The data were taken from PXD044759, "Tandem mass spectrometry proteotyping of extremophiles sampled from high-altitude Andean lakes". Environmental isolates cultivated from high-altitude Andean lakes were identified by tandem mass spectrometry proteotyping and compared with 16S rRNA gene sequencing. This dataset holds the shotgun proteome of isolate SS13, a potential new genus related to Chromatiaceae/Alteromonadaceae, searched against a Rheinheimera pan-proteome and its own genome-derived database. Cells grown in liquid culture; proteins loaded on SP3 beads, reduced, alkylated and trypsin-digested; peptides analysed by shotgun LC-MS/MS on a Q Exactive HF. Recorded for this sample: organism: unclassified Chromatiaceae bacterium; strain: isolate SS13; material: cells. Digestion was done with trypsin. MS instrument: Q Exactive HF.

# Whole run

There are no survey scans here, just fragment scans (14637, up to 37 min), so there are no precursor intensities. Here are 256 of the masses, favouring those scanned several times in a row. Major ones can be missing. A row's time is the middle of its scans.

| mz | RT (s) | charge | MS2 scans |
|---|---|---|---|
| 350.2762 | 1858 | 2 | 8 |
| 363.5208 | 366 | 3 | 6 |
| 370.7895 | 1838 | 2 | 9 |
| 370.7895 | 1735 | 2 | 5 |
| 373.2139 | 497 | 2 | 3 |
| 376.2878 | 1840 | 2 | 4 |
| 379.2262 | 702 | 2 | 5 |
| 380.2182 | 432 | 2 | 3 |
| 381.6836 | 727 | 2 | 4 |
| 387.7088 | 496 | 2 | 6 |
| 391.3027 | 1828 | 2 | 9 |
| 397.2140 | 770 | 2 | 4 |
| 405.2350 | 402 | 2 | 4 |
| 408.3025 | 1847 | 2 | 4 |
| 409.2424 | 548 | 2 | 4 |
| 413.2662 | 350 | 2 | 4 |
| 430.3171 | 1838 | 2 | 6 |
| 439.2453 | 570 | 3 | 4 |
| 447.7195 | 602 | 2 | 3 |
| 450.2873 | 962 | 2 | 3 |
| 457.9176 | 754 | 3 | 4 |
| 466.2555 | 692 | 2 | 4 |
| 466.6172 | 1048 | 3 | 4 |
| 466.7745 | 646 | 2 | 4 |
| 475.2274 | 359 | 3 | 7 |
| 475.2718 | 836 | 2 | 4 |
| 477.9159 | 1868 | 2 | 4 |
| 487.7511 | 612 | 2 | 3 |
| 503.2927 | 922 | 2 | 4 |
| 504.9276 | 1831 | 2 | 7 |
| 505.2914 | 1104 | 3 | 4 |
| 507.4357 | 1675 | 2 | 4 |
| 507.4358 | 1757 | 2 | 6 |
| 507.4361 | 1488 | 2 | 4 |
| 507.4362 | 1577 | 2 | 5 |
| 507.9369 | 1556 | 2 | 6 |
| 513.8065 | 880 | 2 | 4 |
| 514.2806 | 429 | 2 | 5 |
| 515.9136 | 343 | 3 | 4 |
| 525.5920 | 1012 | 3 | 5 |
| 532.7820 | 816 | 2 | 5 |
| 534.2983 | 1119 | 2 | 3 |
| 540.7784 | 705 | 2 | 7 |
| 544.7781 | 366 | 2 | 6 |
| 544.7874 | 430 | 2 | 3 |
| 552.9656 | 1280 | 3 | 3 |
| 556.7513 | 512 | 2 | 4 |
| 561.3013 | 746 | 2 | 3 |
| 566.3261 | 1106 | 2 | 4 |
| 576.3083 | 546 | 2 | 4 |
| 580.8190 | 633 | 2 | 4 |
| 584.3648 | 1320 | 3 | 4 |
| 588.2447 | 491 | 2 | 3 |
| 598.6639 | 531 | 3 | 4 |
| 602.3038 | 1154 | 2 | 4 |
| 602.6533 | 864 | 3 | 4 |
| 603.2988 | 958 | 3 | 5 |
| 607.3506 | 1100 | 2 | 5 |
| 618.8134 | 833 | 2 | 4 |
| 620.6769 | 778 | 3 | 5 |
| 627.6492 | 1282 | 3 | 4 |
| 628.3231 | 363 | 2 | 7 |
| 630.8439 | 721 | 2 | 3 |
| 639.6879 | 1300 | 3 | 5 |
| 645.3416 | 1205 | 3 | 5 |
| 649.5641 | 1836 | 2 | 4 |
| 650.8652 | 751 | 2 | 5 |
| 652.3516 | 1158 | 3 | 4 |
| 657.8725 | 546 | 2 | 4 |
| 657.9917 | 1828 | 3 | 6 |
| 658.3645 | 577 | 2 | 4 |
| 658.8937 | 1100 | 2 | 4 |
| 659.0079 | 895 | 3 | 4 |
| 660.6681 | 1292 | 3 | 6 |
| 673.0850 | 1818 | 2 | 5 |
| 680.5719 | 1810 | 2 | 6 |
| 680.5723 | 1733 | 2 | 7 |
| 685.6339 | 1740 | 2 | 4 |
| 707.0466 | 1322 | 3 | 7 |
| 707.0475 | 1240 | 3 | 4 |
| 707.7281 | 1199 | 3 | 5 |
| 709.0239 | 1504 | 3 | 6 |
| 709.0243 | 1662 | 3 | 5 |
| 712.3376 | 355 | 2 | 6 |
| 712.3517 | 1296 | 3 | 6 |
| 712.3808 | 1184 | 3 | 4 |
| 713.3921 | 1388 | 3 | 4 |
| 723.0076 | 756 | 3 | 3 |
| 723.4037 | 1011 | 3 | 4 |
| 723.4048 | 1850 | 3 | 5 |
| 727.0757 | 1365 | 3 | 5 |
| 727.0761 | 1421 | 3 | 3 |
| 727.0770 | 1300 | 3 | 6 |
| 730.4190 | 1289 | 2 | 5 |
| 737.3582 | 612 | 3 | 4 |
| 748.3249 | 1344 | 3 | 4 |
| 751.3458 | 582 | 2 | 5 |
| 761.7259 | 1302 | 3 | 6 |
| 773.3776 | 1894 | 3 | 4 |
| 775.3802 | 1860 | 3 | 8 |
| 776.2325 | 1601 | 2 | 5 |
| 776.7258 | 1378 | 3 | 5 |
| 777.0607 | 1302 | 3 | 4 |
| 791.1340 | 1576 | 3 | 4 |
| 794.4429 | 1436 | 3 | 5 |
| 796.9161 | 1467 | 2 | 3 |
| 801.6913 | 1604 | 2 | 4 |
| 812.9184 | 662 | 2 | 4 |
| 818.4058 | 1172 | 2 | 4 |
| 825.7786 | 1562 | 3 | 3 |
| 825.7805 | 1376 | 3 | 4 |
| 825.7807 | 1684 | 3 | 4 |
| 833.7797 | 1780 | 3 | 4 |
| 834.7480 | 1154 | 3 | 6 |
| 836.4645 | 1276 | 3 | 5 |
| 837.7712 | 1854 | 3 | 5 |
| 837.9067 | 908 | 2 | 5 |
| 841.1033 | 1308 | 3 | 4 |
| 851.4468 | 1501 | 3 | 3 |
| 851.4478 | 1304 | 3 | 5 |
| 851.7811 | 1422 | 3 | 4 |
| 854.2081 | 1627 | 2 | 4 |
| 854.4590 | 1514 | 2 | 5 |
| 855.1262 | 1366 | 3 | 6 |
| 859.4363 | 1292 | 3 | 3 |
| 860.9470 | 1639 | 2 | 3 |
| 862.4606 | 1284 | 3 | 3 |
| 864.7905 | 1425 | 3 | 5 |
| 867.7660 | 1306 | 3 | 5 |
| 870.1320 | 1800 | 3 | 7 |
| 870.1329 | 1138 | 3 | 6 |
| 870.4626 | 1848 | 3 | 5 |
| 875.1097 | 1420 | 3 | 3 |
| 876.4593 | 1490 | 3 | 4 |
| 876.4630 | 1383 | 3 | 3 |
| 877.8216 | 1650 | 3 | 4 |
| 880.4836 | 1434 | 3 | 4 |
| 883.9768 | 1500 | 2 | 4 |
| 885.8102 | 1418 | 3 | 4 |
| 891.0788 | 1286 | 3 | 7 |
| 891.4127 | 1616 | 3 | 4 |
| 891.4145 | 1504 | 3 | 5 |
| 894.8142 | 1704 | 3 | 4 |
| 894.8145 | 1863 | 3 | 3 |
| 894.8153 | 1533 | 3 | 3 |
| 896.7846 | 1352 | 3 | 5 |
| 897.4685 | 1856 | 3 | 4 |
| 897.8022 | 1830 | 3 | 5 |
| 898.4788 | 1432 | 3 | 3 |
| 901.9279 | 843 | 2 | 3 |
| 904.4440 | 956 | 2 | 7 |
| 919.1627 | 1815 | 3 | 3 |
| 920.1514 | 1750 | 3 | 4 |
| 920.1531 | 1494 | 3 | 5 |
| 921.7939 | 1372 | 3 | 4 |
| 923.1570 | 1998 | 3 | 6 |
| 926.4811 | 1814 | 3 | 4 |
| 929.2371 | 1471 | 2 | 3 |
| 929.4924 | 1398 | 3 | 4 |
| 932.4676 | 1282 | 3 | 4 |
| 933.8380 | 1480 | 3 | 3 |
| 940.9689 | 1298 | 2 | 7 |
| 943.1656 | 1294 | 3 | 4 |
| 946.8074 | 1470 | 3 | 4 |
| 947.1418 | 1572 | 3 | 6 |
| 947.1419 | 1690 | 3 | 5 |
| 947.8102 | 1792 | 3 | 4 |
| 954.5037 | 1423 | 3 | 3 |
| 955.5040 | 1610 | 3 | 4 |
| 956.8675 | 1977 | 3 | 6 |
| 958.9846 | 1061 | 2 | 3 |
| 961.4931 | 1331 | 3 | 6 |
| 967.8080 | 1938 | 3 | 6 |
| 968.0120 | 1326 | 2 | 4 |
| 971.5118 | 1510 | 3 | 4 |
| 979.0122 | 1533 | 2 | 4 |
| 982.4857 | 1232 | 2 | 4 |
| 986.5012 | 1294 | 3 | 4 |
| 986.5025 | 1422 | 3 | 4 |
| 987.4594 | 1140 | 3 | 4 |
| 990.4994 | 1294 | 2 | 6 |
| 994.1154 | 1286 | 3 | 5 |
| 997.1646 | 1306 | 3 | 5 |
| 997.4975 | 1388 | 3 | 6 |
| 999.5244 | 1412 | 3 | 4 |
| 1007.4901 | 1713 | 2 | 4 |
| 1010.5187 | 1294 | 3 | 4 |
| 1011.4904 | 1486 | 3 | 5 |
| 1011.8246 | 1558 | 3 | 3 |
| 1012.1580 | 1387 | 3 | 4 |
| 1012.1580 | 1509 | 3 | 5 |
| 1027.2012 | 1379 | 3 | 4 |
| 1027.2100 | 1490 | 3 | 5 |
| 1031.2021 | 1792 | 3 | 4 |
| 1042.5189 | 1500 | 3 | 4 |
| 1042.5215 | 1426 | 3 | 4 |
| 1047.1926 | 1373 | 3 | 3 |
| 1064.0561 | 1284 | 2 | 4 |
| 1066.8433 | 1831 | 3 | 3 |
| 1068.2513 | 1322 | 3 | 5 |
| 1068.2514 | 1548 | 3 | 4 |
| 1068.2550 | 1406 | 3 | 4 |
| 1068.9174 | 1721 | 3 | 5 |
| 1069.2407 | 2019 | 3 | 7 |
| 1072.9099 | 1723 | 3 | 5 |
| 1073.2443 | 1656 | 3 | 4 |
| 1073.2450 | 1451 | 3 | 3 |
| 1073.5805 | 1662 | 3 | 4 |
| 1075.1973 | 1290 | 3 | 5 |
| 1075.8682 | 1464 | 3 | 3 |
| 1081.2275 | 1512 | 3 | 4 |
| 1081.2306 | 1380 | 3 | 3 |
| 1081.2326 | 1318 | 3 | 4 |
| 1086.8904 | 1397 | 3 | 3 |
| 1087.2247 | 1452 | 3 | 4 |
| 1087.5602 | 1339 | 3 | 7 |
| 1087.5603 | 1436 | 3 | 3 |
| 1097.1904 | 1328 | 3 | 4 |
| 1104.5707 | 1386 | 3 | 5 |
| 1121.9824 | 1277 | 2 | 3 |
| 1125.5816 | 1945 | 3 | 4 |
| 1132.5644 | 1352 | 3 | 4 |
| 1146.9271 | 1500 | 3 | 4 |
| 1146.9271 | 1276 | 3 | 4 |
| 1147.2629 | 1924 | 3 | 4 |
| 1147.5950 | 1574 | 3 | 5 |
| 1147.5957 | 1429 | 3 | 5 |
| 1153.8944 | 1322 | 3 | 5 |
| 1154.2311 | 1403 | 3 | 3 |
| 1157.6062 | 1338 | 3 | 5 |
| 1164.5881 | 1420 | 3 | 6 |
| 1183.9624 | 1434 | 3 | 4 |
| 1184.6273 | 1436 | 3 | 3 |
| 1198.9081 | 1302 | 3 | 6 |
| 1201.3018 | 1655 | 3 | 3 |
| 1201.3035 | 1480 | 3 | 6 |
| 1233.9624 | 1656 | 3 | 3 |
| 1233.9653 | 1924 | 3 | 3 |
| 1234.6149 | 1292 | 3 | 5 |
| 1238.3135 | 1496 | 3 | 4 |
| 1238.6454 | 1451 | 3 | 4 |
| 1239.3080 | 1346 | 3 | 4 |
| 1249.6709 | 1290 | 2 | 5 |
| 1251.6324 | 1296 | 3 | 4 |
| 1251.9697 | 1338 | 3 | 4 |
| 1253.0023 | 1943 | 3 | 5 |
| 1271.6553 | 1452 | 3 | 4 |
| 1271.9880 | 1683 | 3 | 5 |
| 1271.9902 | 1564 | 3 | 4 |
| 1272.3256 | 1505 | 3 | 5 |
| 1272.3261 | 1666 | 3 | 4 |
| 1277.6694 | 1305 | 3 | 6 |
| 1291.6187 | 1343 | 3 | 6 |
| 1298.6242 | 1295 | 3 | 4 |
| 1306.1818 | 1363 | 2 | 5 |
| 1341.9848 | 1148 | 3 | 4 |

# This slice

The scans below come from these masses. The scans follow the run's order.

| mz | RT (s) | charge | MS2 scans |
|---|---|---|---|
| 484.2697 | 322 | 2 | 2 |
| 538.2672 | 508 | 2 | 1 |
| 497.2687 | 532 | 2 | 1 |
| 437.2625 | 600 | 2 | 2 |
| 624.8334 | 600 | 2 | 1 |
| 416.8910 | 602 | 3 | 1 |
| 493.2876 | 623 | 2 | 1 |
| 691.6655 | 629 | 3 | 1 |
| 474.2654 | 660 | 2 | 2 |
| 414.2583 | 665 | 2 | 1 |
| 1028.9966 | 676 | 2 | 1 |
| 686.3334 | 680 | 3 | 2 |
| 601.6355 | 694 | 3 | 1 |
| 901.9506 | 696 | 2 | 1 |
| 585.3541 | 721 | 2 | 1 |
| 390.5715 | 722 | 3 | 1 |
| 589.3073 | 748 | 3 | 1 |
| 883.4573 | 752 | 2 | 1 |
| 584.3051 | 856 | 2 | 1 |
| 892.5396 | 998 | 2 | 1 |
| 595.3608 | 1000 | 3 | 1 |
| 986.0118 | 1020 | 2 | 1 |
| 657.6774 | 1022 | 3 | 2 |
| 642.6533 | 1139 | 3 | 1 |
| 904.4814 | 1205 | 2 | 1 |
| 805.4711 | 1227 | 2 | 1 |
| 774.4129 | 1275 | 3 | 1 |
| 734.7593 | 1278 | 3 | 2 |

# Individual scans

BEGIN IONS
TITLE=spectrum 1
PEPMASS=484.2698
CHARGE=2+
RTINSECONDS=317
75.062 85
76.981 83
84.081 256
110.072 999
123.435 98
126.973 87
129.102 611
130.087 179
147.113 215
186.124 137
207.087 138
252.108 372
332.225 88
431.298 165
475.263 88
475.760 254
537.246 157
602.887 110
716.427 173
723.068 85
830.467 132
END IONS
Fragment ions:
147.113  y(1)+ +K
332.225  y(3)+ +GK
431.298  y(4)+ +V
716.427  y(7)+ +GVE
830.467  y(8)+ +N
252.108  b(2)+ +HN
537.246  b(5)+ +GVE
129.102  y(1)-H2O+
130.087  y(1)-NH3+
475.263  parent-H2O++
475.760  parent-NH3++
186.124  int(GK)
84.081  immonium K-NH3
110.072  immonium H
Sequence: HNGVEVGKK (90%)

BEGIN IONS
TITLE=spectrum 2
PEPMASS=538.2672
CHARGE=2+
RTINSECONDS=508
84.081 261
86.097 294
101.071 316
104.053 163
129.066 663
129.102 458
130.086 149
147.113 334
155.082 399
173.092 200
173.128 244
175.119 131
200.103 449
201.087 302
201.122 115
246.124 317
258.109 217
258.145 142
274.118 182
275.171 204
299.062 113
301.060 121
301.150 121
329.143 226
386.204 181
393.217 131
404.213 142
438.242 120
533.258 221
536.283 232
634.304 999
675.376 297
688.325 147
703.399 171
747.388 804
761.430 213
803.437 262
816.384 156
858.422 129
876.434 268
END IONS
Fragment ions:
147.113  y(1)+ +K
275.171  y(2)+ +Q
404.213  y(3)+ +E
533.258  y(4)+ +E
634.304  y(5)+ +T
747.388  y(6)+ +L
876.434  y(7)+ +E
129.066  b(2)+ +AG
200.103  b(3)+ +A
329.143  b(4)+ +E
129.102  y(1)-H2O+
130.086  y(1)-NH3+
258.145  y(2)-NH3+
386.204  y(3)-H2O+
858.422  y(7)-H2O+
101.071  a(2)+
301.150  a(4)+
173.092  int(AE-CO)
201.087  int(AE)
258.109  int(EQ)
84.081  immonium K-NH3
86.097  immonium L/I
Sequence: AGAELTEEQK (99%)

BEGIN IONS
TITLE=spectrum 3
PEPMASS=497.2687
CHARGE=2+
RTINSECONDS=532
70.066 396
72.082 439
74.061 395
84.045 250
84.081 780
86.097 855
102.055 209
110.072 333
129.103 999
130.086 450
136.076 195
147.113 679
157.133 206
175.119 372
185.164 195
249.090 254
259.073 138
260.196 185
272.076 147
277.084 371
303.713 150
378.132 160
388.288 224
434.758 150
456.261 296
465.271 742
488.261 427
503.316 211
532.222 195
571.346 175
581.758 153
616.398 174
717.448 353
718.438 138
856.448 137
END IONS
Fragment ions:
147.113  y(1)+ +K
260.196  y(2)+ +I
388.288  y(3)+ +K
503.316  y(4)+ +D
616.398  y(5)+ +L
717.448  y(6)+ +T
277.084  b(2)+ +M(ox)E
378.132  b(3)+ +T
129.103  y(1)-H2O+
130.086  y(1)-NH3+
259.073  b(2)-H2O+
249.090  a(2)+
488.261  parent-H2O++
74.061  immonium T
84.045  immonium E-H2O
84.081  immonium K-NH3
86.097  immonium L/I
102.055  immonium E
Sequence: M(ox)ETLDKIK (50%); else M(ox)ETIDKIK (50%)
I/L variants: identical fragment masses.

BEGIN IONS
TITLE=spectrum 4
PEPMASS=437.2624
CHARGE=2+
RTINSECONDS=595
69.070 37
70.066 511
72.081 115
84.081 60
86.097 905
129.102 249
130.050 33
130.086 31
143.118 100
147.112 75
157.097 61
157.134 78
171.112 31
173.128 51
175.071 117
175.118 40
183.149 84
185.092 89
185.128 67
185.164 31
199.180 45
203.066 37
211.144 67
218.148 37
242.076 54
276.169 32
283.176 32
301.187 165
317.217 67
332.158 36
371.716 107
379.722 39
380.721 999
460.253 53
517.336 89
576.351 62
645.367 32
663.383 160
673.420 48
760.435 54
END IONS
Fragment ions:
147.112  y(1)+ +K
301.187  y(3)+ +PG
576.351  y(5)+ +FK
663.383  y(6)+ +S
760.435  y(7)+ +P
380.721  y(7)++
211.144  b(2)+ +IP
129.102  y(1)-H2O+
130.086  y(1)-NH3+
283.176  y(3)-H2O+
645.367  y(6)-H2O+
371.716  y(7)-H2O++
183.149  a(2)+
157.097  int(PS-CO)
185.092  int(PS)
276.169  int(FK)
332.158  int(PSF)
460.253  int(PSFK)
70.066  immonium P
84.081  immonium K-NH3
86.097  immonium L/I
Sequence: IPSFKPGK (98%)

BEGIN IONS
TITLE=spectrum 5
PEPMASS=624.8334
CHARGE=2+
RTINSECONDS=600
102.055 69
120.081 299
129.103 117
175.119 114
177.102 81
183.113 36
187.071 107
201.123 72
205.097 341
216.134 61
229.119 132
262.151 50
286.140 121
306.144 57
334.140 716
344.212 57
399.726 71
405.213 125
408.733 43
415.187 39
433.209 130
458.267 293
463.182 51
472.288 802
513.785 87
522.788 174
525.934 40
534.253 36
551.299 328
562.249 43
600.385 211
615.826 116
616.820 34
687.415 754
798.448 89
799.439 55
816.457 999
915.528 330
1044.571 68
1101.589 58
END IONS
Fragment ions:
175.119  y(1)+ +R
262.151  y(2)+ +S
472.288  y(4)+ +PL
600.385  y(5)+ +K
687.415  y(6)+ +S
344.212  y(6)++
816.457  y(7)+ +E
408.733  y(7)++
915.528  y(8)+ +V
458.267  y(8)++
1044.571  y(9)+ +E
522.788  y(9)++
1101.589  y(10)+ +G
551.299  y(10)++
205.097  b(2)+ +FG
334.140  b(3)+ +E
433.209  b(4)+ +V
562.249  b(5)+ +E
798.448  y(7)-H2O+
799.439  y(7)-NH3+
399.726  y(7)-H2O++
513.785  y(9)-H2O++
177.102  a(2)+
306.144  a(3)+
405.213  a(4)+
534.253  a(5)+
615.826  parent-H2O++
183.113  int(LS-H2O)
187.071  int(GE)
201.123  int(LS)
216.134  int(SK)
229.119  int(EV)
286.140  int(GEV)
102.055  immonium E
120.081  immonium F
Sequence: FGEVESKPLSR (99%)

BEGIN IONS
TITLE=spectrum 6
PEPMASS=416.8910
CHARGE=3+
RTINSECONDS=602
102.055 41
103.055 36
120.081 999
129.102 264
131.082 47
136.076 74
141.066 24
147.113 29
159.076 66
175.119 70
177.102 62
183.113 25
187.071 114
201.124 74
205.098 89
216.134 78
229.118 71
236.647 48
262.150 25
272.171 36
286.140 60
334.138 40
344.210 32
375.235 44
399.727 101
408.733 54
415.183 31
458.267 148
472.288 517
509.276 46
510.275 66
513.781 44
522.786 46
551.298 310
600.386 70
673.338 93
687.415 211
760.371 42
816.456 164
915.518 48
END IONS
The same neutral mass as scan 5, in a different charge state and at about the same time. Recurring here: scan 5's y(6)+, y(6)++, y(7)+, y(7)++, y(8)+, y(8)++, y(9)++ and y(10)++.
Fragment ions:
175.119  y(1)+ +R
262.150  y(2)+ +S
375.235  y(3)+ +L
472.288  y(4)+ +P
236.647  y(4)++
600.386  y(5)+ +K
687.415  y(6)+ +S
344.210  y(6)++
816.456  y(7)+ +E
408.733  y(7)++
915.518  y(8)+ +V
458.267  y(8)++
522.786  y(9)++ +E
551.298  y(10)++ +G
205.098  b(2)+ +FG
334.138  b(3)+ +E
399.727  y(7)-H2O++
513.781  y(9)-H2O++
177.102  a(2)+
159.076  int(GE-CO)
183.113  int(LS-H2O)
187.071  int(GE)
201.124  int(LS)
216.134  int(SK)
229.118  int(EV)
286.140  int(GEV)
415.183  int(GEVE)
102.055  immonium E
120.081  immonium F
Sequence: FGEVESKPLSR (99%)

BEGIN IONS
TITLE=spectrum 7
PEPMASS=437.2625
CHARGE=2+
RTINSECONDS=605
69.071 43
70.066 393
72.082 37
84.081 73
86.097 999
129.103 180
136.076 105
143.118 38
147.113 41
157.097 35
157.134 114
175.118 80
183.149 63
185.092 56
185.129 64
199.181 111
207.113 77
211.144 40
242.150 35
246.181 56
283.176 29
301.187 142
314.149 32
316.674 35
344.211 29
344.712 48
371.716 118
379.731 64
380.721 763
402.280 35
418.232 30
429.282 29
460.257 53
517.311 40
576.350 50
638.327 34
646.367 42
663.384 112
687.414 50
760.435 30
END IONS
The same precursor as scan 4 and at about the same time. Shared peaks include that scan's b(2)+, y(1)+, y(3)+, y(5)+, y(6)+, y(7)+ and y(7)++.
Fragment ions:
147.113  y(1)+ +K
301.187  y(3)+ +PG
429.282  y(4)+ +K
576.350  y(5)+ +F
663.384  y(6)+ +S
760.435  y(7)+ +P
380.721  y(7)++
211.144  b(2)+ +IP
129.103  y(1)-H2O+
283.176  y(3)-H2O+
371.716  y(7)-H2O++
183.149  a(2)+
157.097  int(PS-CO)
185.092  int(PS)
460.257  int(PSFK)
70.066  immonium P
84.081  immonium K-NH3
86.097  immonium L/I
Sequence: IPSFKPGK (99%)

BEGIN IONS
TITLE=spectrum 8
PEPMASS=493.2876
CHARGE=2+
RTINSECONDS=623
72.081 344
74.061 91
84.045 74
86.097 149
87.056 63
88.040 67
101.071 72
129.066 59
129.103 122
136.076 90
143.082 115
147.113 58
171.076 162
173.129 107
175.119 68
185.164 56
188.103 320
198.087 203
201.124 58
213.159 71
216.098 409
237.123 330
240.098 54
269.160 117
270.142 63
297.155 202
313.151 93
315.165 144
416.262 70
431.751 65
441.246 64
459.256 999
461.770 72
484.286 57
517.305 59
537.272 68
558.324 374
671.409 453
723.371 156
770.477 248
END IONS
Fragment ions:
147.113  y(1)+ +K
459.256  y(5)+
558.324  y(6)+ +V
671.409  y(7)+ +I
770.477  y(8)+ +V
216.098  b(2)+ +NT
315.165  b(3)+ +V
129.103  y(1)-H2O+
201.124  y(2)-NH3+
441.246  y(5)-H2O+
198.087  b(2)-H2O+
297.155  b(3)-H2O+
87.056  a(1)+
188.103  a(2)+
484.286  parent-H2O++
101.071  int(GA-CO)
129.066  int(GA)
185.164  int(VI-CO)
213.159  int(VI)
313.151  int(PSGA)
72.081  immonium V
74.061  immonium T
86.097  immonium L/I
Sequence: NTVIVPSGAK (99%)

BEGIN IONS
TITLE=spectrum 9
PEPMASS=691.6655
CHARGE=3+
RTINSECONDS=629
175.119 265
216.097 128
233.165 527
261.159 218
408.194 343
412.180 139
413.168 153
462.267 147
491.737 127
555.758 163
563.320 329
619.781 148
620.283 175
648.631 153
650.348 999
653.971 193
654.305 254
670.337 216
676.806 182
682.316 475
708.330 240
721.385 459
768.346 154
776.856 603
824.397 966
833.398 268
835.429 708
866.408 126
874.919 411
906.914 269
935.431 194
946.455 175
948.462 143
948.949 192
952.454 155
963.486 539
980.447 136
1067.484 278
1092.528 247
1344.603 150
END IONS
Fragment ions:
175.119  y(1)+ +R
462.267  y(4)+ +STV
563.320  y(5)+ +T
650.348  y(6)+ +S
721.385  y(7)+ +A
835.429  y(8)+ +N
963.486  y(9)+ +Q
1092.528  y(10)+ +E
1344.603  y(12)+ +DH
708.330  y(13)++ +A
776.856  y(14)++ +H
833.398  y(15)++ +L
906.914  y(16)++ +M(ox)
980.447  y(17)++ +F
653.971  y(17)+++
261.159  b(2)+ +IF
408.194  b(3)+ +M(ox)
555.758  b(9)++
619.781  b(10)++ +Q
676.806  b(11)++ +N
946.455  y(9)-NH3+
768.346  y(14)-NH3++
824.397  y(15)-H2O++
874.919  y(16)-CH4SO++
233.165  a(2)+
670.337  parent-CH4SO+++
620.283  b(10)++ iso1
654.305  y(17)+++ iso1
Sequence: IFM(ox)LHADHEQNASTSTVR (99%)

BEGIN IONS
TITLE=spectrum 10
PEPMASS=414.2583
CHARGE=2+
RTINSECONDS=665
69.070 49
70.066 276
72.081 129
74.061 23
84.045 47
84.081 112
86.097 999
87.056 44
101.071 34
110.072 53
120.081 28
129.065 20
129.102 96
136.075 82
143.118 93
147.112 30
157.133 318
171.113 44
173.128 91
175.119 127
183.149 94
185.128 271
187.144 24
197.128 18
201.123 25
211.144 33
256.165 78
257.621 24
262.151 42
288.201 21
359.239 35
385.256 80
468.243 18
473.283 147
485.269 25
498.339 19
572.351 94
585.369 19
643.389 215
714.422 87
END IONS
Fragment ions:
175.119  y(1)+ +R
288.201  y(2)+ +I
359.239  y(3)+ +A
473.283  y(4)+ +N
572.351  y(5)+ +V
643.389  y(6)+ +A
714.422  y(7)+ +A
185.128  b(2)+ +IA
256.165  b(3)+ +A
157.133  a(2)+
143.118  int(AV-CO)
171.113  int(AV)
72.081  immonium V
86.097  immonium L/I
87.056  immonium N
Sequence: IAAVNAIR (50%); else LAAVNAIR (50%)
I/L variants: identical fragment masses.

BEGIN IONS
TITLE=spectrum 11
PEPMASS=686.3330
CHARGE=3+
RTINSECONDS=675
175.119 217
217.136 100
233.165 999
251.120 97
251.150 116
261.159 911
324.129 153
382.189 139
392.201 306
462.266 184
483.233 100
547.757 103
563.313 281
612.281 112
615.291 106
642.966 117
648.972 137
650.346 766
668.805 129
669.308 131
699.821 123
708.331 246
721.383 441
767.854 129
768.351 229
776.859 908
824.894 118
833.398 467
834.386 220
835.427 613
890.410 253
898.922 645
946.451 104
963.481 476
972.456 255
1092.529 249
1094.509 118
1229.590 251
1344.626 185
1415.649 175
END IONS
Compared with scan 9, the neutral mass is about 16.00 Da lighter. Recurring here: scan 9's y(7)+, y(8)+, y(9)+, y(10)+, y(12)+, y(13)++, y(14)++ and y(15)++. Shifted by that mass, divided by the ion's charge: scan 9's b(3)+ to 392.201, b(9)++ to 547.757, b(11)++ to 668.805, y(16)++ to 898.922, y(17)++ to 972.456.
Fragment ions:
175.119  y(1)+ +R
462.266  y(4)+ +STV
563.313  y(5)+ +T
650.346  y(6)+ +S
721.383  y(7)+ +A
835.427  y(8)+ +N
963.481  y(9)+ +Q
1092.529  y(10)+ +E
1229.590  y(11)+ +H
615.291  y(11)++
1344.626  y(12)+ +D
1415.649  y(13)+ +A
708.331  y(13)++
776.859  y(14)++ +H
833.398  y(15)++ +L
898.922  y(16)++ +M
972.456  y(17)++ +F
261.159  b(2)+ +IF
392.201  b(3)+ +M
483.233  b(8)++
1094.509  b(9)+ +E
547.757  b(9)++
668.805  b(11)++ +QN
946.451  y(9)-NH3+
699.821  y(13)-NH3++
767.854  y(14)-H2O++
768.351  y(14)-NH3++
824.894  y(15)-NH3++
890.410  y(16)-NH3++
233.165  a(2)+
251.150  int(LH)
324.129  int(HAD)
382.189  int(MLH)
669.308  b(11)++ iso1
Sequence: IFMLHADHEQNASTSTVR (99%)

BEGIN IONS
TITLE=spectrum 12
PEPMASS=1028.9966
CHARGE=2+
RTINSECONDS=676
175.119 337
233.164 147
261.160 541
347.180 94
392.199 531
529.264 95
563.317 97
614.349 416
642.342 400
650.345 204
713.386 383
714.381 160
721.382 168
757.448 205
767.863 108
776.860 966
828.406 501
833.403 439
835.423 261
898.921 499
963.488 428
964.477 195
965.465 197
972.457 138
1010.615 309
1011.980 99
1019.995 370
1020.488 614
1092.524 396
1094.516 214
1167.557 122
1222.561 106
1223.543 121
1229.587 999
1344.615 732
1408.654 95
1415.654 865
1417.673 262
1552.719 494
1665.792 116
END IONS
The same neutral mass as scan 11, in a different charge state and at about the same time. The peaks in common include scan 11's y(10)+, y(11)+, y(12)+, y(13)+, y(14)++, y(15)++, y(16)++ and y(17)++.
Fragment ions:
175.119  y(1)+ +R
563.317  y(5)+
650.345  y(6)+ +S
721.382  y(7)+ +A
835.423  y(8)+ +N
963.488  y(9)+ +Q
1092.524  y(10)+ +E
1229.587  y(11)+ +H
1344.615  y(12)+ +D
1415.654  y(13)+ +A
1552.719  y(14)+ +H
776.860  y(14)++
1665.792  y(15)+ +L
833.403  y(15)++
898.921  y(16)++ +M
972.457  y(17)++ +F
261.160  b(2)+ +IF
392.199  b(3)+ +M
642.342  b(5)+ +LH
713.386  b(6)+ +A
828.406  b(7)+ +D
965.465  b(8)+ +H
1094.516  b(9)+ +E
1222.561  b(10)+ +Q
767.863  y(14)-H2O++
233.164  a(2)+
614.349  a(5)+
1019.995  parent-H2O++
1020.488  parent-NH3++
Sequence: IFMLHADHEQNASTSTVR (99%)

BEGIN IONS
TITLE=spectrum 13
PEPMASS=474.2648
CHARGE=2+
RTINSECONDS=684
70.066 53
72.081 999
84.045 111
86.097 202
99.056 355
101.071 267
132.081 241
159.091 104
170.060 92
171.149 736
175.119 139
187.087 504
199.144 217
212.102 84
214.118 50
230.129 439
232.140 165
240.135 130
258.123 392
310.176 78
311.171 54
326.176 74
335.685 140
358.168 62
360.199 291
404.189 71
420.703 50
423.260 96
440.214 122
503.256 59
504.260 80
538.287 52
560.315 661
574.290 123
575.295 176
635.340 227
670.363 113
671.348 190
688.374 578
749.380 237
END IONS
Fragment ions:
310.176  y(2)+ +YK
423.260  y(3)+ +L
538.287  y(4)+ +D
635.340  y(5)+ +P
749.380  y(6)+ +N
199.144  b(2)+ +VV
171.149  a(2)+
311.171  int(VNP)
440.214  int(NPDL)
70.066  immonium P
72.081  immonium V
86.097  immonium L/I
Sequence: VVNPDLYK (80%)

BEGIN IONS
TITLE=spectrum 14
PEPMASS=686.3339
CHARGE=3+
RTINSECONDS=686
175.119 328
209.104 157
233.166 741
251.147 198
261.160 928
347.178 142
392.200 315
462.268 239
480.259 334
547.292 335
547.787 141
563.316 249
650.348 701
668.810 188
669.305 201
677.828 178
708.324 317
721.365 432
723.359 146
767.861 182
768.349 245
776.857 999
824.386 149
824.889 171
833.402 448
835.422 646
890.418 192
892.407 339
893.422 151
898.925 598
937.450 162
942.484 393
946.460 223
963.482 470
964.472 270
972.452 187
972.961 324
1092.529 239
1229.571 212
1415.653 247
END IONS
Same neutral mass as scan 12, at another charge and at about the same time. The peaks in common include scan 12's y(8)+, y(9)+, y(10)+, y(13)+, y(14)++, y(15)++, y(16)++ and y(17)++.
Fragment ions:
175.119  y(1)+ +R
462.268  y(4)+ +STV
563.316  y(5)+ +T
650.348  y(6)+ +S
835.422  y(8)+ +NA
963.482  y(9)+ +Q
1092.529  y(10)+ +E
1415.653  y(13)+ +ADH
708.324  y(13)++
776.857  y(14)++ +H
833.402  y(15)++ +L
898.925  y(16)++ +M
972.452  y(17)++ +F
261.160  b(2)+ +IF
392.200  b(3)+ +M
668.810  b(11)++
892.407  b(16)++
946.460  y(9)-NH3+
767.861  y(14)-H2O++
768.349  y(14)-NH3++
824.386  y(15)-H2O++
824.889  y(15)-NH3++
890.418  y(16)-NH3++
233.166  a(2)+
209.104  int(HA)
972.961  y(17)++ iso1
Sequence: IFMLHADHEQNASTSTVR (99%)

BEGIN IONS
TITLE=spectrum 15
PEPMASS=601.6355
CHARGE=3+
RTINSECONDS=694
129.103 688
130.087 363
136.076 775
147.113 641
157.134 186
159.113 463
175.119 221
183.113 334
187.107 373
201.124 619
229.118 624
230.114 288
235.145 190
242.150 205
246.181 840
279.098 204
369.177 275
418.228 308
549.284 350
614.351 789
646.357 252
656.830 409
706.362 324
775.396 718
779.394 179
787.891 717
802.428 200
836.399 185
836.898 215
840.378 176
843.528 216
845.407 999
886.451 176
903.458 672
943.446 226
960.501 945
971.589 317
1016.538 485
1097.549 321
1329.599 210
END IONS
Fragment ions:
147.113  y(1)+ +K
246.181  y(2)+ +V
418.228  y(4)+ +GD
614.351  y(6)+ +PV
802.428  y(8)+ +ST
960.501  y(10)+ +GT
1097.549  y(11)+ +H
549.284  y(11)++
656.830  y(13)++ +NT
129.103  y(1)-H2O+
130.087  y(1)-NH3+
886.451  y(9)-NH3+
187.107  a(2)+
369.177  int(PVGD)
136.076  immonium Y
Sequence: VDYLNTHGTSTPVGDVK (99%)

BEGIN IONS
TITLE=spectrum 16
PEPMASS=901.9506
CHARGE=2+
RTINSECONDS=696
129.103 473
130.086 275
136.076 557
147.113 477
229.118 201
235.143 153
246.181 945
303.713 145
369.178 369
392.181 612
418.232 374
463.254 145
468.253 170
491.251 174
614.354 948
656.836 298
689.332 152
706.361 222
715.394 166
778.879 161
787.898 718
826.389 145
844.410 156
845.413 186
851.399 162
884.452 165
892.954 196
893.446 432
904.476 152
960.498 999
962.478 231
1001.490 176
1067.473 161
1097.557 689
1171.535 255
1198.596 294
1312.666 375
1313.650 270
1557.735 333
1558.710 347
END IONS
The same neutral mass as scan 15, in a different charge state and at about the same time. The peaks in common include that scan's y(1)+, y(2)+, y(4)+, y(6)+, y(10)+, y(11)+ and y(13)++.
Fragment ions:
147.113  y(1)+ +K
246.181  y(2)+ +V
418.232  y(4)+ +GD
614.354  y(6)+ +PV
715.394  y(7)+ +T
960.498  y(10)+ +GTS
1097.557  y(11)+ +H
1198.596  y(12)+ +T
1312.666  y(13)+ +N
656.836  y(13)++
491.251  b(4)+
1557.735  b(15)+
129.103  y(1)-H2O+
130.086  y(1)-NH3+
826.389  b(7)-NH3+
1171.535  b(11)-H2O+
463.254  a(4)+
892.954  parent-H2O++
893.446  parent-NH3++
369.178  int(PVGD)
392.181  int(DYL)
136.076  immonium Y
Sequence: VDYLNTHGTSTPVGDVK (99%)

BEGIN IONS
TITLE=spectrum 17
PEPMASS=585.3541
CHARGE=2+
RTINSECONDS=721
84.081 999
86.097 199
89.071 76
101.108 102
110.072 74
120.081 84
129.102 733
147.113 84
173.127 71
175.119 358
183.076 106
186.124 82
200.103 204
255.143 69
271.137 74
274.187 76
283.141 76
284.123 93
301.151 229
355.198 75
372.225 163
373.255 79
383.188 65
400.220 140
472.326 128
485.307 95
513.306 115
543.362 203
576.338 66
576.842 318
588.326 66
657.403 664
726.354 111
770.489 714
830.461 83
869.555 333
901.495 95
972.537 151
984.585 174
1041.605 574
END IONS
Fragment ions:
175.119  y(1)+ +R
274.187  y(2)+ +V
373.255  y(3)+ +V
472.326  y(4)+ +V
543.362  y(5)+ +A
657.403  y(6)+ +N
770.489  y(7)+ +L
869.555  y(8)+ +V
984.585  y(9)+ +D
1041.605  y(10)+ +G
186.124  b(2)+ +KG
301.151  b(3)+ +D
400.220  b(4)+ +V
513.306  b(5)+ +L
283.141  b(3)-H2O+
284.123  b(3)-NH3+
101.108  a(1)+
372.225  a(4)+
485.307  a(5)+
576.842  parent-NH3++
84.081  immonium K-NH3
86.097  immonium L/I
Sequence: KGDVLNAVVVR (99%)

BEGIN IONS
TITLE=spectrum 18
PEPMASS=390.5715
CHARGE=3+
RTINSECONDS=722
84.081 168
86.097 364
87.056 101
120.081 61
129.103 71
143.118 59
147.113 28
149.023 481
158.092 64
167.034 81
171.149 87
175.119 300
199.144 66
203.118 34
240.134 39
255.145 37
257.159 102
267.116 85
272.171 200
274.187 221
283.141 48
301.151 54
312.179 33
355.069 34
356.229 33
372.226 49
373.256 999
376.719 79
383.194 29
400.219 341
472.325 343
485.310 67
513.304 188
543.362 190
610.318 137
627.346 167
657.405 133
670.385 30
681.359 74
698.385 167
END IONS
The same neutral mass as scan 17, at another charge and at about the same time. Recurring here: scan 17's b(4)+, b(5)+, y(1)+, y(2)+, y(3)+, y(4)+, y(5)+ and y(6)+.
Fragment ions:
175.119  y(1)+ +R
274.187  y(2)+ +V
373.256  y(3)+ +V
472.325  y(4)+ +V
543.362  y(5)+ +A
657.405  y(6)+ +N
301.151  b(3)+ +KGD
400.219  b(4)+ +V
513.304  b(5)+ +L
627.346  b(6)+ +N
698.385  b(7)+ +A
158.092  y(1)-NH3+
356.229  y(3)-NH3+
283.141  b(3)-H2O+
383.194  b(4)-NH3+
610.318  b(6)-NH3+
681.359  b(7)-NH3+
372.226  a(4)+
485.310  a(5)+
670.385  a(7)+
171.149  int(VV-CO)
199.144  int(VV)
84.081  immonium K-NH3
86.097  immonium L/I
87.056  immonium N
Sequence: KGDVLNAVVVR (99%)

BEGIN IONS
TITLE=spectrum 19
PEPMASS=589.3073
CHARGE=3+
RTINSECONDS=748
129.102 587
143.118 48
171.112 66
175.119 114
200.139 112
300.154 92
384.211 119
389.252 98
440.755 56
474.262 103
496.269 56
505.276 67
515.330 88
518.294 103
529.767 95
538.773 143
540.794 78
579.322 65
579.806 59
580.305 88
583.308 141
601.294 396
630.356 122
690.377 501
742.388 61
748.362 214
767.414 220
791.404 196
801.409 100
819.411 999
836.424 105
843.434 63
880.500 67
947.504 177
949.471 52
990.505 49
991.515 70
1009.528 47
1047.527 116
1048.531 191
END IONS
Fragment ions:
175.119  y(1)+ +R
389.252  y(3)+ +LT
518.294  y(4)+ +E
690.377  y(6)+ +TA
474.262  y(8)++ +KE
601.294  b(5)+
748.362  b(6)+ +F
947.504  b(8)+ +AK
538.773  b(9)++ +E
801.409  y(7)-H2O+
529.767  b(9)-H2O++
200.139  int(AK)
Sequence: IRDTDFAKETAELTR (99%)

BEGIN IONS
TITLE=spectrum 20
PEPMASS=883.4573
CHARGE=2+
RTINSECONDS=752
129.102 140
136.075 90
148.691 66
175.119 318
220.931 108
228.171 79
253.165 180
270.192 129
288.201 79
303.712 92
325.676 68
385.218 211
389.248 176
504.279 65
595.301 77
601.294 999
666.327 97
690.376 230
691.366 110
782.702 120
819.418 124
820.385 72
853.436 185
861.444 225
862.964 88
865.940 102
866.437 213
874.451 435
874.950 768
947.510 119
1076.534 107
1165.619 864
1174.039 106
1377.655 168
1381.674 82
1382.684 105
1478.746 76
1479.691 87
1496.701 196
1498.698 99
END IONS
Same neutral mass as scan 19, at another charge and at about the same time. Recurring here: that scan's b(5)+, y(1)+, y(3)+ and y(6)+.
Fragment ions:
175.119  y(1)+ +R
389.248  y(3)+ +LT
690.376  y(6)+ +TAE
819.418  y(7)+ +E
1165.619  y(10)+ +FAK
1381.674  y(12)+ +TD
1496.701  y(13)+ +D
270.192  b(2)+ +IR
385.218  b(3)+ +D
601.294  b(5)+ +TD
1076.534  b(9)+
1377.655  b(12)+ +TAE
1479.691  y(13)-NH3+
253.165  b(2)-NH3+
874.451  parent-H2O++
874.950  parent-NH3++
1382.684  y(12)+ iso1
Sequence: IRDTDFAKETAELTR (99%)

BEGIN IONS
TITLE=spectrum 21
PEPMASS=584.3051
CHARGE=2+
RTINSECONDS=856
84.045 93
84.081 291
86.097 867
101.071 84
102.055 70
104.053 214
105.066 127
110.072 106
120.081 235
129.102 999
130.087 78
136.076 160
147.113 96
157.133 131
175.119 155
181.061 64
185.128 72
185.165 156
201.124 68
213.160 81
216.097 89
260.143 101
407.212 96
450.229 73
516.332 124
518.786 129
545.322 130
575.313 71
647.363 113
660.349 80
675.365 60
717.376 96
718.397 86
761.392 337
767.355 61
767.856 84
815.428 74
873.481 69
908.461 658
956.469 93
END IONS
Fragment ions:
175.119  y(1)+ +R
545.322  y(4)+ +AWL
761.392  y(6)+ +SE
908.461  y(7)+ +F
518.786  y(8)++ +K
260.143  b(2)+ +MK
407.212  b(3)+ +F
84.045  immonium E-H2O
84.081  immonium K-NH3
86.097  immonium L/I
102.055  immonium E
104.053  immonium M
120.081  immonium F
Sequence: MKFSEAWLR (98%)

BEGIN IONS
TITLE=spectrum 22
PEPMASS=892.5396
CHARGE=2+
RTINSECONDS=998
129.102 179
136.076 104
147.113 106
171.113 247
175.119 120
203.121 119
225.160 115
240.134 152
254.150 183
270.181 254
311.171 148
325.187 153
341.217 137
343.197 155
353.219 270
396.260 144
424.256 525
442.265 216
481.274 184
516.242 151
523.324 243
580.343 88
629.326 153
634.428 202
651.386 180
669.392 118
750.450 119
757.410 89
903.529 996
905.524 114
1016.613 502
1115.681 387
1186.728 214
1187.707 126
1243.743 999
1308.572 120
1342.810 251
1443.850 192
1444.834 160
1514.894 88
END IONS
Fragment ions:
147.113  y(1)+ +K
634.428  y(5)+
903.529  y(8)+ +PGD
1016.613  y(9)+ +L
1115.681  y(10)+ +V
1186.728  y(11)+ +A
1243.743  y(12)+ +G
1342.810  y(13)+ +V
1443.850  y(14)+ +T
1514.894  y(15)+ +A
171.113  b(2)+ +VA
270.181  b(3)+ +V
341.217  b(4)+ +A
442.265  b(5)+ +T
669.392  b(8)+ +VGA
129.102  y(1)-H2O+
424.256  b(5)-H2O+
523.324  b(6)-H2O+
580.343  b(7)-H2O+
651.386  b(8)-H2O+
750.450  b(9)-H2O+
343.197  int(AVAT)
516.242  int(PGDFV)
629.326  int(PGDFVI)
Sequence: VAVATVGAVLPGDFVIKK (99%)

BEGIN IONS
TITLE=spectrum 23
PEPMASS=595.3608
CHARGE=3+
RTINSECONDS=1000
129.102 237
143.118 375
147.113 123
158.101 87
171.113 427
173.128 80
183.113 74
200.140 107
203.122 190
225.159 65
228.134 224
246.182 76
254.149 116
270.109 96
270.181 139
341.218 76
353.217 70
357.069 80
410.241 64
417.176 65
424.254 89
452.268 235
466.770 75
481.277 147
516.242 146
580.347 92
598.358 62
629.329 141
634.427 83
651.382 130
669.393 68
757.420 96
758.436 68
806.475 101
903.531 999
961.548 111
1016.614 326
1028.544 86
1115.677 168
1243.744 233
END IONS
Same neutral mass as scan 22, in a different charge state and at about the same time. Shared peaks include that scan's b(4)+, b(8)+, y(1)+, y(5)+, y(8)+, y(9)+, y(10)+ and y(12)+.
Fragment ions:
147.113  y(1)+ +K
634.427  y(5)+
806.475  y(7)+ +GD
903.531  y(8)+ +P
452.268  y(8)++
1016.614  y(9)+ +L
1115.677  y(10)+ +V
1243.744  y(12)+ +GA
171.113  b(2)+ +VA
270.181  b(3)+ +V
341.218  b(4)+ +A
598.358  b(7)+ +TVG
669.393  b(8)+ +A
129.102  y(1)-H2O+
424.254  b(5)-H2O+
580.347  b(7)-H2O+
651.382  b(8)-H2O+
143.118  a(2)+
228.134  int(VGA)
270.109  int(PGD)
417.176  int(PGDF)
516.242  int(PGDFV)
629.329  int(PGDFVI)
Sequence: VAVATVGAVLPGDFVIKK (99%)

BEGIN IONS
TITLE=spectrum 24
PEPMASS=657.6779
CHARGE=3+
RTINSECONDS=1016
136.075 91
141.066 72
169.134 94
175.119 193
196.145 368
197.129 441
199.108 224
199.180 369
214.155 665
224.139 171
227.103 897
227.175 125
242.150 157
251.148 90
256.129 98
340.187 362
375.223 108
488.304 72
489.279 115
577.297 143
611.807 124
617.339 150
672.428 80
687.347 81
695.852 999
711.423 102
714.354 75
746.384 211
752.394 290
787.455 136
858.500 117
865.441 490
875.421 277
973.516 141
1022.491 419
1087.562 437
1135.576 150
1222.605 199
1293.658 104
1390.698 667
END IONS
Fragment ions:
175.119  y(1)+ +R
489.279  y(4)+ +AKD
617.339  y(5)+ +Q
746.384  y(6)+ +E
875.421  y(7)+ +E
1022.491  y(8)+ +F
1135.576  y(9)+ +L
1222.605  y(10)+ +S
611.807  y(10)++
1390.698  y(12)+ +PA
695.852  y(12)++
752.394  y(13)++ +L
865.441  y(15)++ +PE
577.297  y(15)+++
242.150  b(2)+ +QL
224.139  b(2)-H2O+
214.155  a(2)+
199.108  int(PE-CO)
227.103  int(PE)
256.129  int(PAS)
340.187  int(LPE)
Sequence: QLPELPASLFEEQAKDR (99%)
Looks chimeric with: LLNDADLAIIDK [z=2] - b(2)+ 227.175, y(3)+ 375.223, y(6)+ 672.428, y(7)+ 787.455, y(9)+ 973.516, y(10)+ 1087.562

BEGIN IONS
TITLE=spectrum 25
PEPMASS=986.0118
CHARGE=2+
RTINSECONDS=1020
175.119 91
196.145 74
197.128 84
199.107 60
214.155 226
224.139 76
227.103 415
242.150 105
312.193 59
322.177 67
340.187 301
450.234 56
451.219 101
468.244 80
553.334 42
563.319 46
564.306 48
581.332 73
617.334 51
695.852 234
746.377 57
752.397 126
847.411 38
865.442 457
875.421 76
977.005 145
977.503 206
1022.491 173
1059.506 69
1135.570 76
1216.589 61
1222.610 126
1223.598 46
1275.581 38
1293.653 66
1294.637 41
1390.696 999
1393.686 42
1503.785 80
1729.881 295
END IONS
Same neutral mass as scan 24, at another charge and at about the same time. Shared peaks include scan 24's y(7)+, y(8)+, y(9)+, y(10)+, y(12)+, y(12)++, y(13)++ and y(15)++.
Fragment ions:
175.119  y(1)+ +R
617.334  y(5)+
746.377  y(6)+ +E
875.421  y(7)+ +E
1022.491  y(8)+ +F
1135.570  y(9)+ +L
1222.610  y(10)+ +S
1293.653  y(11)+ +A
1390.696  y(12)+ +P
695.852  y(12)++
1503.785  y(13)+ +L
752.397  y(13)++
1729.881  y(15)+ +PE
865.442  y(15)++
242.150  b(2)+ +QL
468.244  b(4)+ +PE
581.332  b(5)+ +L
224.139  b(2)-H2O+
322.177  b(3)-NH3+
450.234  b(4)-H2O+
451.219  b(4)-NH3+
563.319  b(5)-H2O+
564.306  b(5)-NH3+
214.155  a(2)+
553.334  a(5)+
977.005  parent-H2O++
977.503  parent-NH3++
199.107  int(PE-CO)
227.103  int(PE)
340.187  int(LPE)
Sequence: QLPELPASLFEEQAKDR (99%)

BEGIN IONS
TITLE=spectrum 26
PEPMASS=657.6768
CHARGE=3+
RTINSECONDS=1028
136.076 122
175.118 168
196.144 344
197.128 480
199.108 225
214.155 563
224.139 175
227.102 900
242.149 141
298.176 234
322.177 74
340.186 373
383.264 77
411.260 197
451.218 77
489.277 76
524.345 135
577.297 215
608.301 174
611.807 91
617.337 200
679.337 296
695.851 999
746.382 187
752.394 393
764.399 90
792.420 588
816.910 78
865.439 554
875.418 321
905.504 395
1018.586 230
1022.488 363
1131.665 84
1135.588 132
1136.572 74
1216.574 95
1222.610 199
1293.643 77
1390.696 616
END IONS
Same neutral mass as scan 25, at another charge and at about the same time. The peaks in common include scan 25's y(8)+, y(9)+, y(10)+, y(11)+, y(12)+, y(12)++, y(13)++ and y(15)++.
Fragment ions:
175.118  y(1)+ +R
489.277  y(4)+ +AKD
617.337  y(5)+ +Q
746.382  y(6)+ +E
875.418  y(7)+ +E
1022.488  y(8)+ +F
1135.588  y(9)+ +L
1222.610  y(10)+ +S
611.807  y(10)++
1293.643  y(11)+ +A
1390.696  y(12)+ +P
695.851  y(12)++
752.394  y(13)++ +L
816.910  y(14)++ +E
865.439  y(15)++ +P
577.297  y(15)+++
242.149  b(2)+ +QL
224.139  b(2)-H2O+
322.177  b(3)-NH3+
451.218  b(4)-NH3+
214.155  a(2)+
199.108  int(PE-CO)
227.102  int(PE)
340.186  int(LPE)
Sequence: QLPELPASLFEEQAKDR (99%)

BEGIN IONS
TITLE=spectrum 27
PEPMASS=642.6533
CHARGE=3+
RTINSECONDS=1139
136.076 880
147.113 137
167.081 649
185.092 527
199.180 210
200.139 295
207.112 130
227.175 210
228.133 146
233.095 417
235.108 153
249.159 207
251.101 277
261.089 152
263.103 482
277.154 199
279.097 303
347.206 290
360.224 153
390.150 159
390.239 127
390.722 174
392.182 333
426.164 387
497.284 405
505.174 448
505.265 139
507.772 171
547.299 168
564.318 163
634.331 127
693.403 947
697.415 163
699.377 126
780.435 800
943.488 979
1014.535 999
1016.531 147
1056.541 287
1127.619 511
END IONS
Fragment ions:
147.113  y(1)+ +K
360.224  y(3)+ +NV
497.284  y(4)+ +H
693.403  y(6)+ +PV
347.206  y(6)++
780.435  y(7)+ +S
390.722  y(7)++
1014.535  y(9)+ +AY
507.772  y(9)++
1127.619  y(10)+ +L
564.318  y(10)++
261.089  b(2)+ +EM
390.150  b(3)-H2O+
505.174  b(4)-H2O+
233.095  a(2)+
167.081  int(SP-H2O)
185.092  int(SP)
199.180  int(LL-CO)
207.112  int(AY-CO)
227.175  int(LL)
235.108  int(AY)
249.159  int(YL-CO)
251.101  int(YS)
263.103  int(FD)
277.154  int(YL)
279.097  int(DY)
390.239  int(YLL)
392.182  int(DYL)
426.164  int(FDY)
505.265  int(DYLL)
547.299  int(PVHNV)
136.076  immonium Y
Sequence: EMFDYLLAYSPVHNVK (99%)

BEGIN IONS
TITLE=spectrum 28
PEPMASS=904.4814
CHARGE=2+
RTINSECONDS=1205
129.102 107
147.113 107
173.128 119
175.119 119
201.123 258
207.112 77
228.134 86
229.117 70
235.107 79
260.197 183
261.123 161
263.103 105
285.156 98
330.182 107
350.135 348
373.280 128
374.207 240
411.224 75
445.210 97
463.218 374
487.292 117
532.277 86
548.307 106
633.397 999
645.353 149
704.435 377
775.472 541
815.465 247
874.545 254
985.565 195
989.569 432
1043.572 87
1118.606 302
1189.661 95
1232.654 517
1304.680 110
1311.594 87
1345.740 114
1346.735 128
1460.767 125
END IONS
Fragment ions:
147.113  y(1)+ +K
260.197  y(2)+ +L
373.280  y(3)+ +I
633.397  y(5)+ +PY
704.435  y(6)+ +A
775.472  y(7)+ +A
874.545  y(8)+ +V
989.569  y(9)+ +D
1118.606  y(10)+ +E
1232.654  y(11)+ +N
1345.740  y(12)+ +L
1460.767  y(13)+ +D
201.123  b(2)+ +LS
463.218  b(4)+ +FD
129.102  y(1)-H2O+
330.182  b(3)-H2O+
445.210  b(4)-H2O+
173.128  a(2)+
207.112  int(SF-CO)
228.134  int(LN)
229.117  int(DL)
235.107  int(SF)
261.123  int(PY)
263.103  int(FD)
350.135  int(SFD)
374.207  int(PYI)
487.292  int(PYIL)
1346.735  y(12)+ iso1
Sequence: LSFDLNEDVAAPYILK (99%)

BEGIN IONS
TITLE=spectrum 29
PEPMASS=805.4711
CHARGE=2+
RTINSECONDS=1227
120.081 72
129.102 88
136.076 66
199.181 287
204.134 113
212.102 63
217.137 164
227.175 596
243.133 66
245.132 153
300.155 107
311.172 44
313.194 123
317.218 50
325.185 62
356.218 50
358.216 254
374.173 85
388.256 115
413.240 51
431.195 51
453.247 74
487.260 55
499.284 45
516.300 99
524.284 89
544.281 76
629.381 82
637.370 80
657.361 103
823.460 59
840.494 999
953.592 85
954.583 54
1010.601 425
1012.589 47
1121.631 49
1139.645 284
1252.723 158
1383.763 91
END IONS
Fragment ions:
204.134  y(2)+ +GK
317.218  y(3)+ +L
388.256  y(4)+ +A
840.494  y(8)+
1010.601  y(10)+ +GL
1139.645  y(11)+ +E
1252.723  y(12)+ +L
1383.763  y(13)+ +M
227.175  b(2)+ +IL
358.216  b(3)+ +M
657.361  b(6)+ +LEG
129.102  y(1)-H2O+
499.284  y(5)-NH3+
823.460  y(8)-NH3+
1121.631  y(11)-H2O+
199.181  a(2)+
212.102  int(PN)
217.137  int(LM-CO)
243.133  int(LE)
245.132  int(LM)
300.155  int(LEG)
325.185  int(LPN)
374.173  int(MLE)
413.240  int(LEGL)
431.195  int(MLEG)
453.247  int(PNLQ)
487.260  int(LMLE)
524.284  int(PNLQA)
637.370  int(PNLQAL)
Sequence: ILMLEGLPNLQALGK (99%)

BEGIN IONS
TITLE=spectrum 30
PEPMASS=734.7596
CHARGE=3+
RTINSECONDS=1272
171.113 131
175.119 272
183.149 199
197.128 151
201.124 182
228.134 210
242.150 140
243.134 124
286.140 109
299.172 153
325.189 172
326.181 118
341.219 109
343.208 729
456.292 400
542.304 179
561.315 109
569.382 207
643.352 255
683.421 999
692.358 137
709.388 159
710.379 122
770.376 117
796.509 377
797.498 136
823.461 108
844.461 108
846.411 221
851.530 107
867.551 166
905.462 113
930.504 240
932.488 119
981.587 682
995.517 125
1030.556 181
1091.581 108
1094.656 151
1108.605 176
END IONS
Fragment ions:
175.119  y(1)+ +R
343.208  y(3)+ +PA
456.292  y(4)+ +I
569.382  y(5)+ +L
683.421  y(6)+ +N
796.509  y(7)+ +I
867.551  y(8)+ +A
981.587  y(9)+ +N
1094.656  y(10)+ +I
171.113  b(2)+ +GI
286.140  b(3)+ +D
709.388  b(7)+
995.517  b(10)+ +TGQ
1108.605  b(11)+ +L
326.181  y(3)-NH3+
692.358  b(7)-NH3+
1091.581  b(11)-NH3+
201.124  int(VT)
228.134  int(IN)
242.150  int(QL)
299.172  int(GQL)
325.189  int(PIN)
341.219  int(LIN)
Sequence: GIDPINVTGQLINAINLIPAR (99%)

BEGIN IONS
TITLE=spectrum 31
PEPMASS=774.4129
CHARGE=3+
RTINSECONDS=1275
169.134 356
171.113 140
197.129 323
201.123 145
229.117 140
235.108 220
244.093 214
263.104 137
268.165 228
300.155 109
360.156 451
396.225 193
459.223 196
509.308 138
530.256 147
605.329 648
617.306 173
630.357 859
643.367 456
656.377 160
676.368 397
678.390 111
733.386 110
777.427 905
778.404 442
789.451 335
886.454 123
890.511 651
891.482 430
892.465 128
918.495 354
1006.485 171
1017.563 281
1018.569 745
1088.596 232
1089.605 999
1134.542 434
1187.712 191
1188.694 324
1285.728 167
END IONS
Fragment ions:
605.329  y(5)+
676.368  y(6)+ +A
789.451  y(7)+ +L
918.495  y(8)+ +E
1017.563  y(9)+ +V
1088.596  y(10)+ +A
1006.485  b(9)+
1134.542  b(10)+ +Q
300.155  int(DAI)
360.156  int(PFD)
459.223  int(PFDV)
Sequence: IPFSFDAIDQVAVELAPFDVK (90%)

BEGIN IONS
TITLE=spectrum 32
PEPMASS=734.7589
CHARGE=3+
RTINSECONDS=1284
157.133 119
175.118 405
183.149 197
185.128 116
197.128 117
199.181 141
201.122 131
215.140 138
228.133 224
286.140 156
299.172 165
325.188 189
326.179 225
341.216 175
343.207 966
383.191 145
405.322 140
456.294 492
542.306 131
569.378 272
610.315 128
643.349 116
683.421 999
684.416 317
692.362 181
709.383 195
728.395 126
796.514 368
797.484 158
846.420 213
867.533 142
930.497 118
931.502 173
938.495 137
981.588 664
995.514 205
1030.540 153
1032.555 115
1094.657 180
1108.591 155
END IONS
The same precursor as scan 30 and at about the same time. Recurring here: that scan's y(3)+, y(4)+, y(5)+, y(6)+, y(7)+, y(8)+, y(9)+ and y(10)+.
Fragment ions:
175.118  y(1)+ +R
343.207  y(3)+ +PA
456.294  y(4)+ +I
569.378  y(5)+ +L
683.421  y(6)+ +N
796.514  y(7)+ +I
867.533  y(8)+ +A
981.588  y(9)+ +N
1094.657  y(10)+ +I
286.140  b(3)+ +GID
383.191  b(4)+ +P
610.315  b(6)+ +IN
709.383  b(7)+ +V
995.514  b(10)+ +TGQ
1108.591  b(11)+ +L
326.179  y(3)-NH3+
692.362  b(7)-NH3+
157.133  int(AI-CO)
185.128  int(AI)
201.122  int(VT)
228.133  int(IN)
299.172  int(GQL)
325.188  int(PIN)
341.216  int(LIN)
Sequence: GIDPINVTGQLINAINLIPAR (99%)

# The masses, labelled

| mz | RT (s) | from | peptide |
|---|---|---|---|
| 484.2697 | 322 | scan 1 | HNGVEVGKK |
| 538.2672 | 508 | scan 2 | AGAELTEEQK |
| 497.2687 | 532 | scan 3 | M(ox)ETLDKIK (I or L uncertain) |
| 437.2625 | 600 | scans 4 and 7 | IPSFKPGK |
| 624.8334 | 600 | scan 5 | FGEVESKPLSR |
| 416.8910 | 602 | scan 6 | FGEVESKPLSR |
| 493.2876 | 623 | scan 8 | NTVIVPSGAK |
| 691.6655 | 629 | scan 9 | IFM(ox)LHADHEQNASTSTVR |
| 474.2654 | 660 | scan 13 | VVNPDLYK (uncertain) |
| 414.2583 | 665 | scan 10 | IAAVNAIR (I or L uncertain) |
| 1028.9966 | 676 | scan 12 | IFMLHADHEQNASTSTVR |
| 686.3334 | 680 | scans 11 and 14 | IFMLHADHEQNASTSTVR |
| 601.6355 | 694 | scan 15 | VDYLNTHGTSTPVGDVK |
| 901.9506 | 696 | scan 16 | VDYLNTHGTSTPVGDVK |
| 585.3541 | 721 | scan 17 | KGDVLNAVVVR |
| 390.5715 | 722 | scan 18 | KGDVLNAVVVR |
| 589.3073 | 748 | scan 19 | IRDTDFAKETAELTR |
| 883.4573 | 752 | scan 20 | IRDTDFAKETAELTR |
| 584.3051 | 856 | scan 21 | MKFSEAWLR |
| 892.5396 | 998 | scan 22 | VAVATVGAVLPGDFVIKK |
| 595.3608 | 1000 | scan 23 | VAVATVGAVLPGDFVIKK |
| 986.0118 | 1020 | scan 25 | QLPELPASLFEEQAKDR |
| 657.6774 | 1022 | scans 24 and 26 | QLPELPASLFEEQAKDR |
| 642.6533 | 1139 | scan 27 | EMFDYLLAYSPVHNVK |
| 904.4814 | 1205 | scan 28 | LSFDLNEDVAAPYILK |
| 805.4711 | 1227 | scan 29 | ILMLEGLPNLQALGK |
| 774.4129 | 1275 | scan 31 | IPFSFDAIDQVAVELAPFDVK |
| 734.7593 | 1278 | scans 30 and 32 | GIDPINVTGQLINAINLIPAR |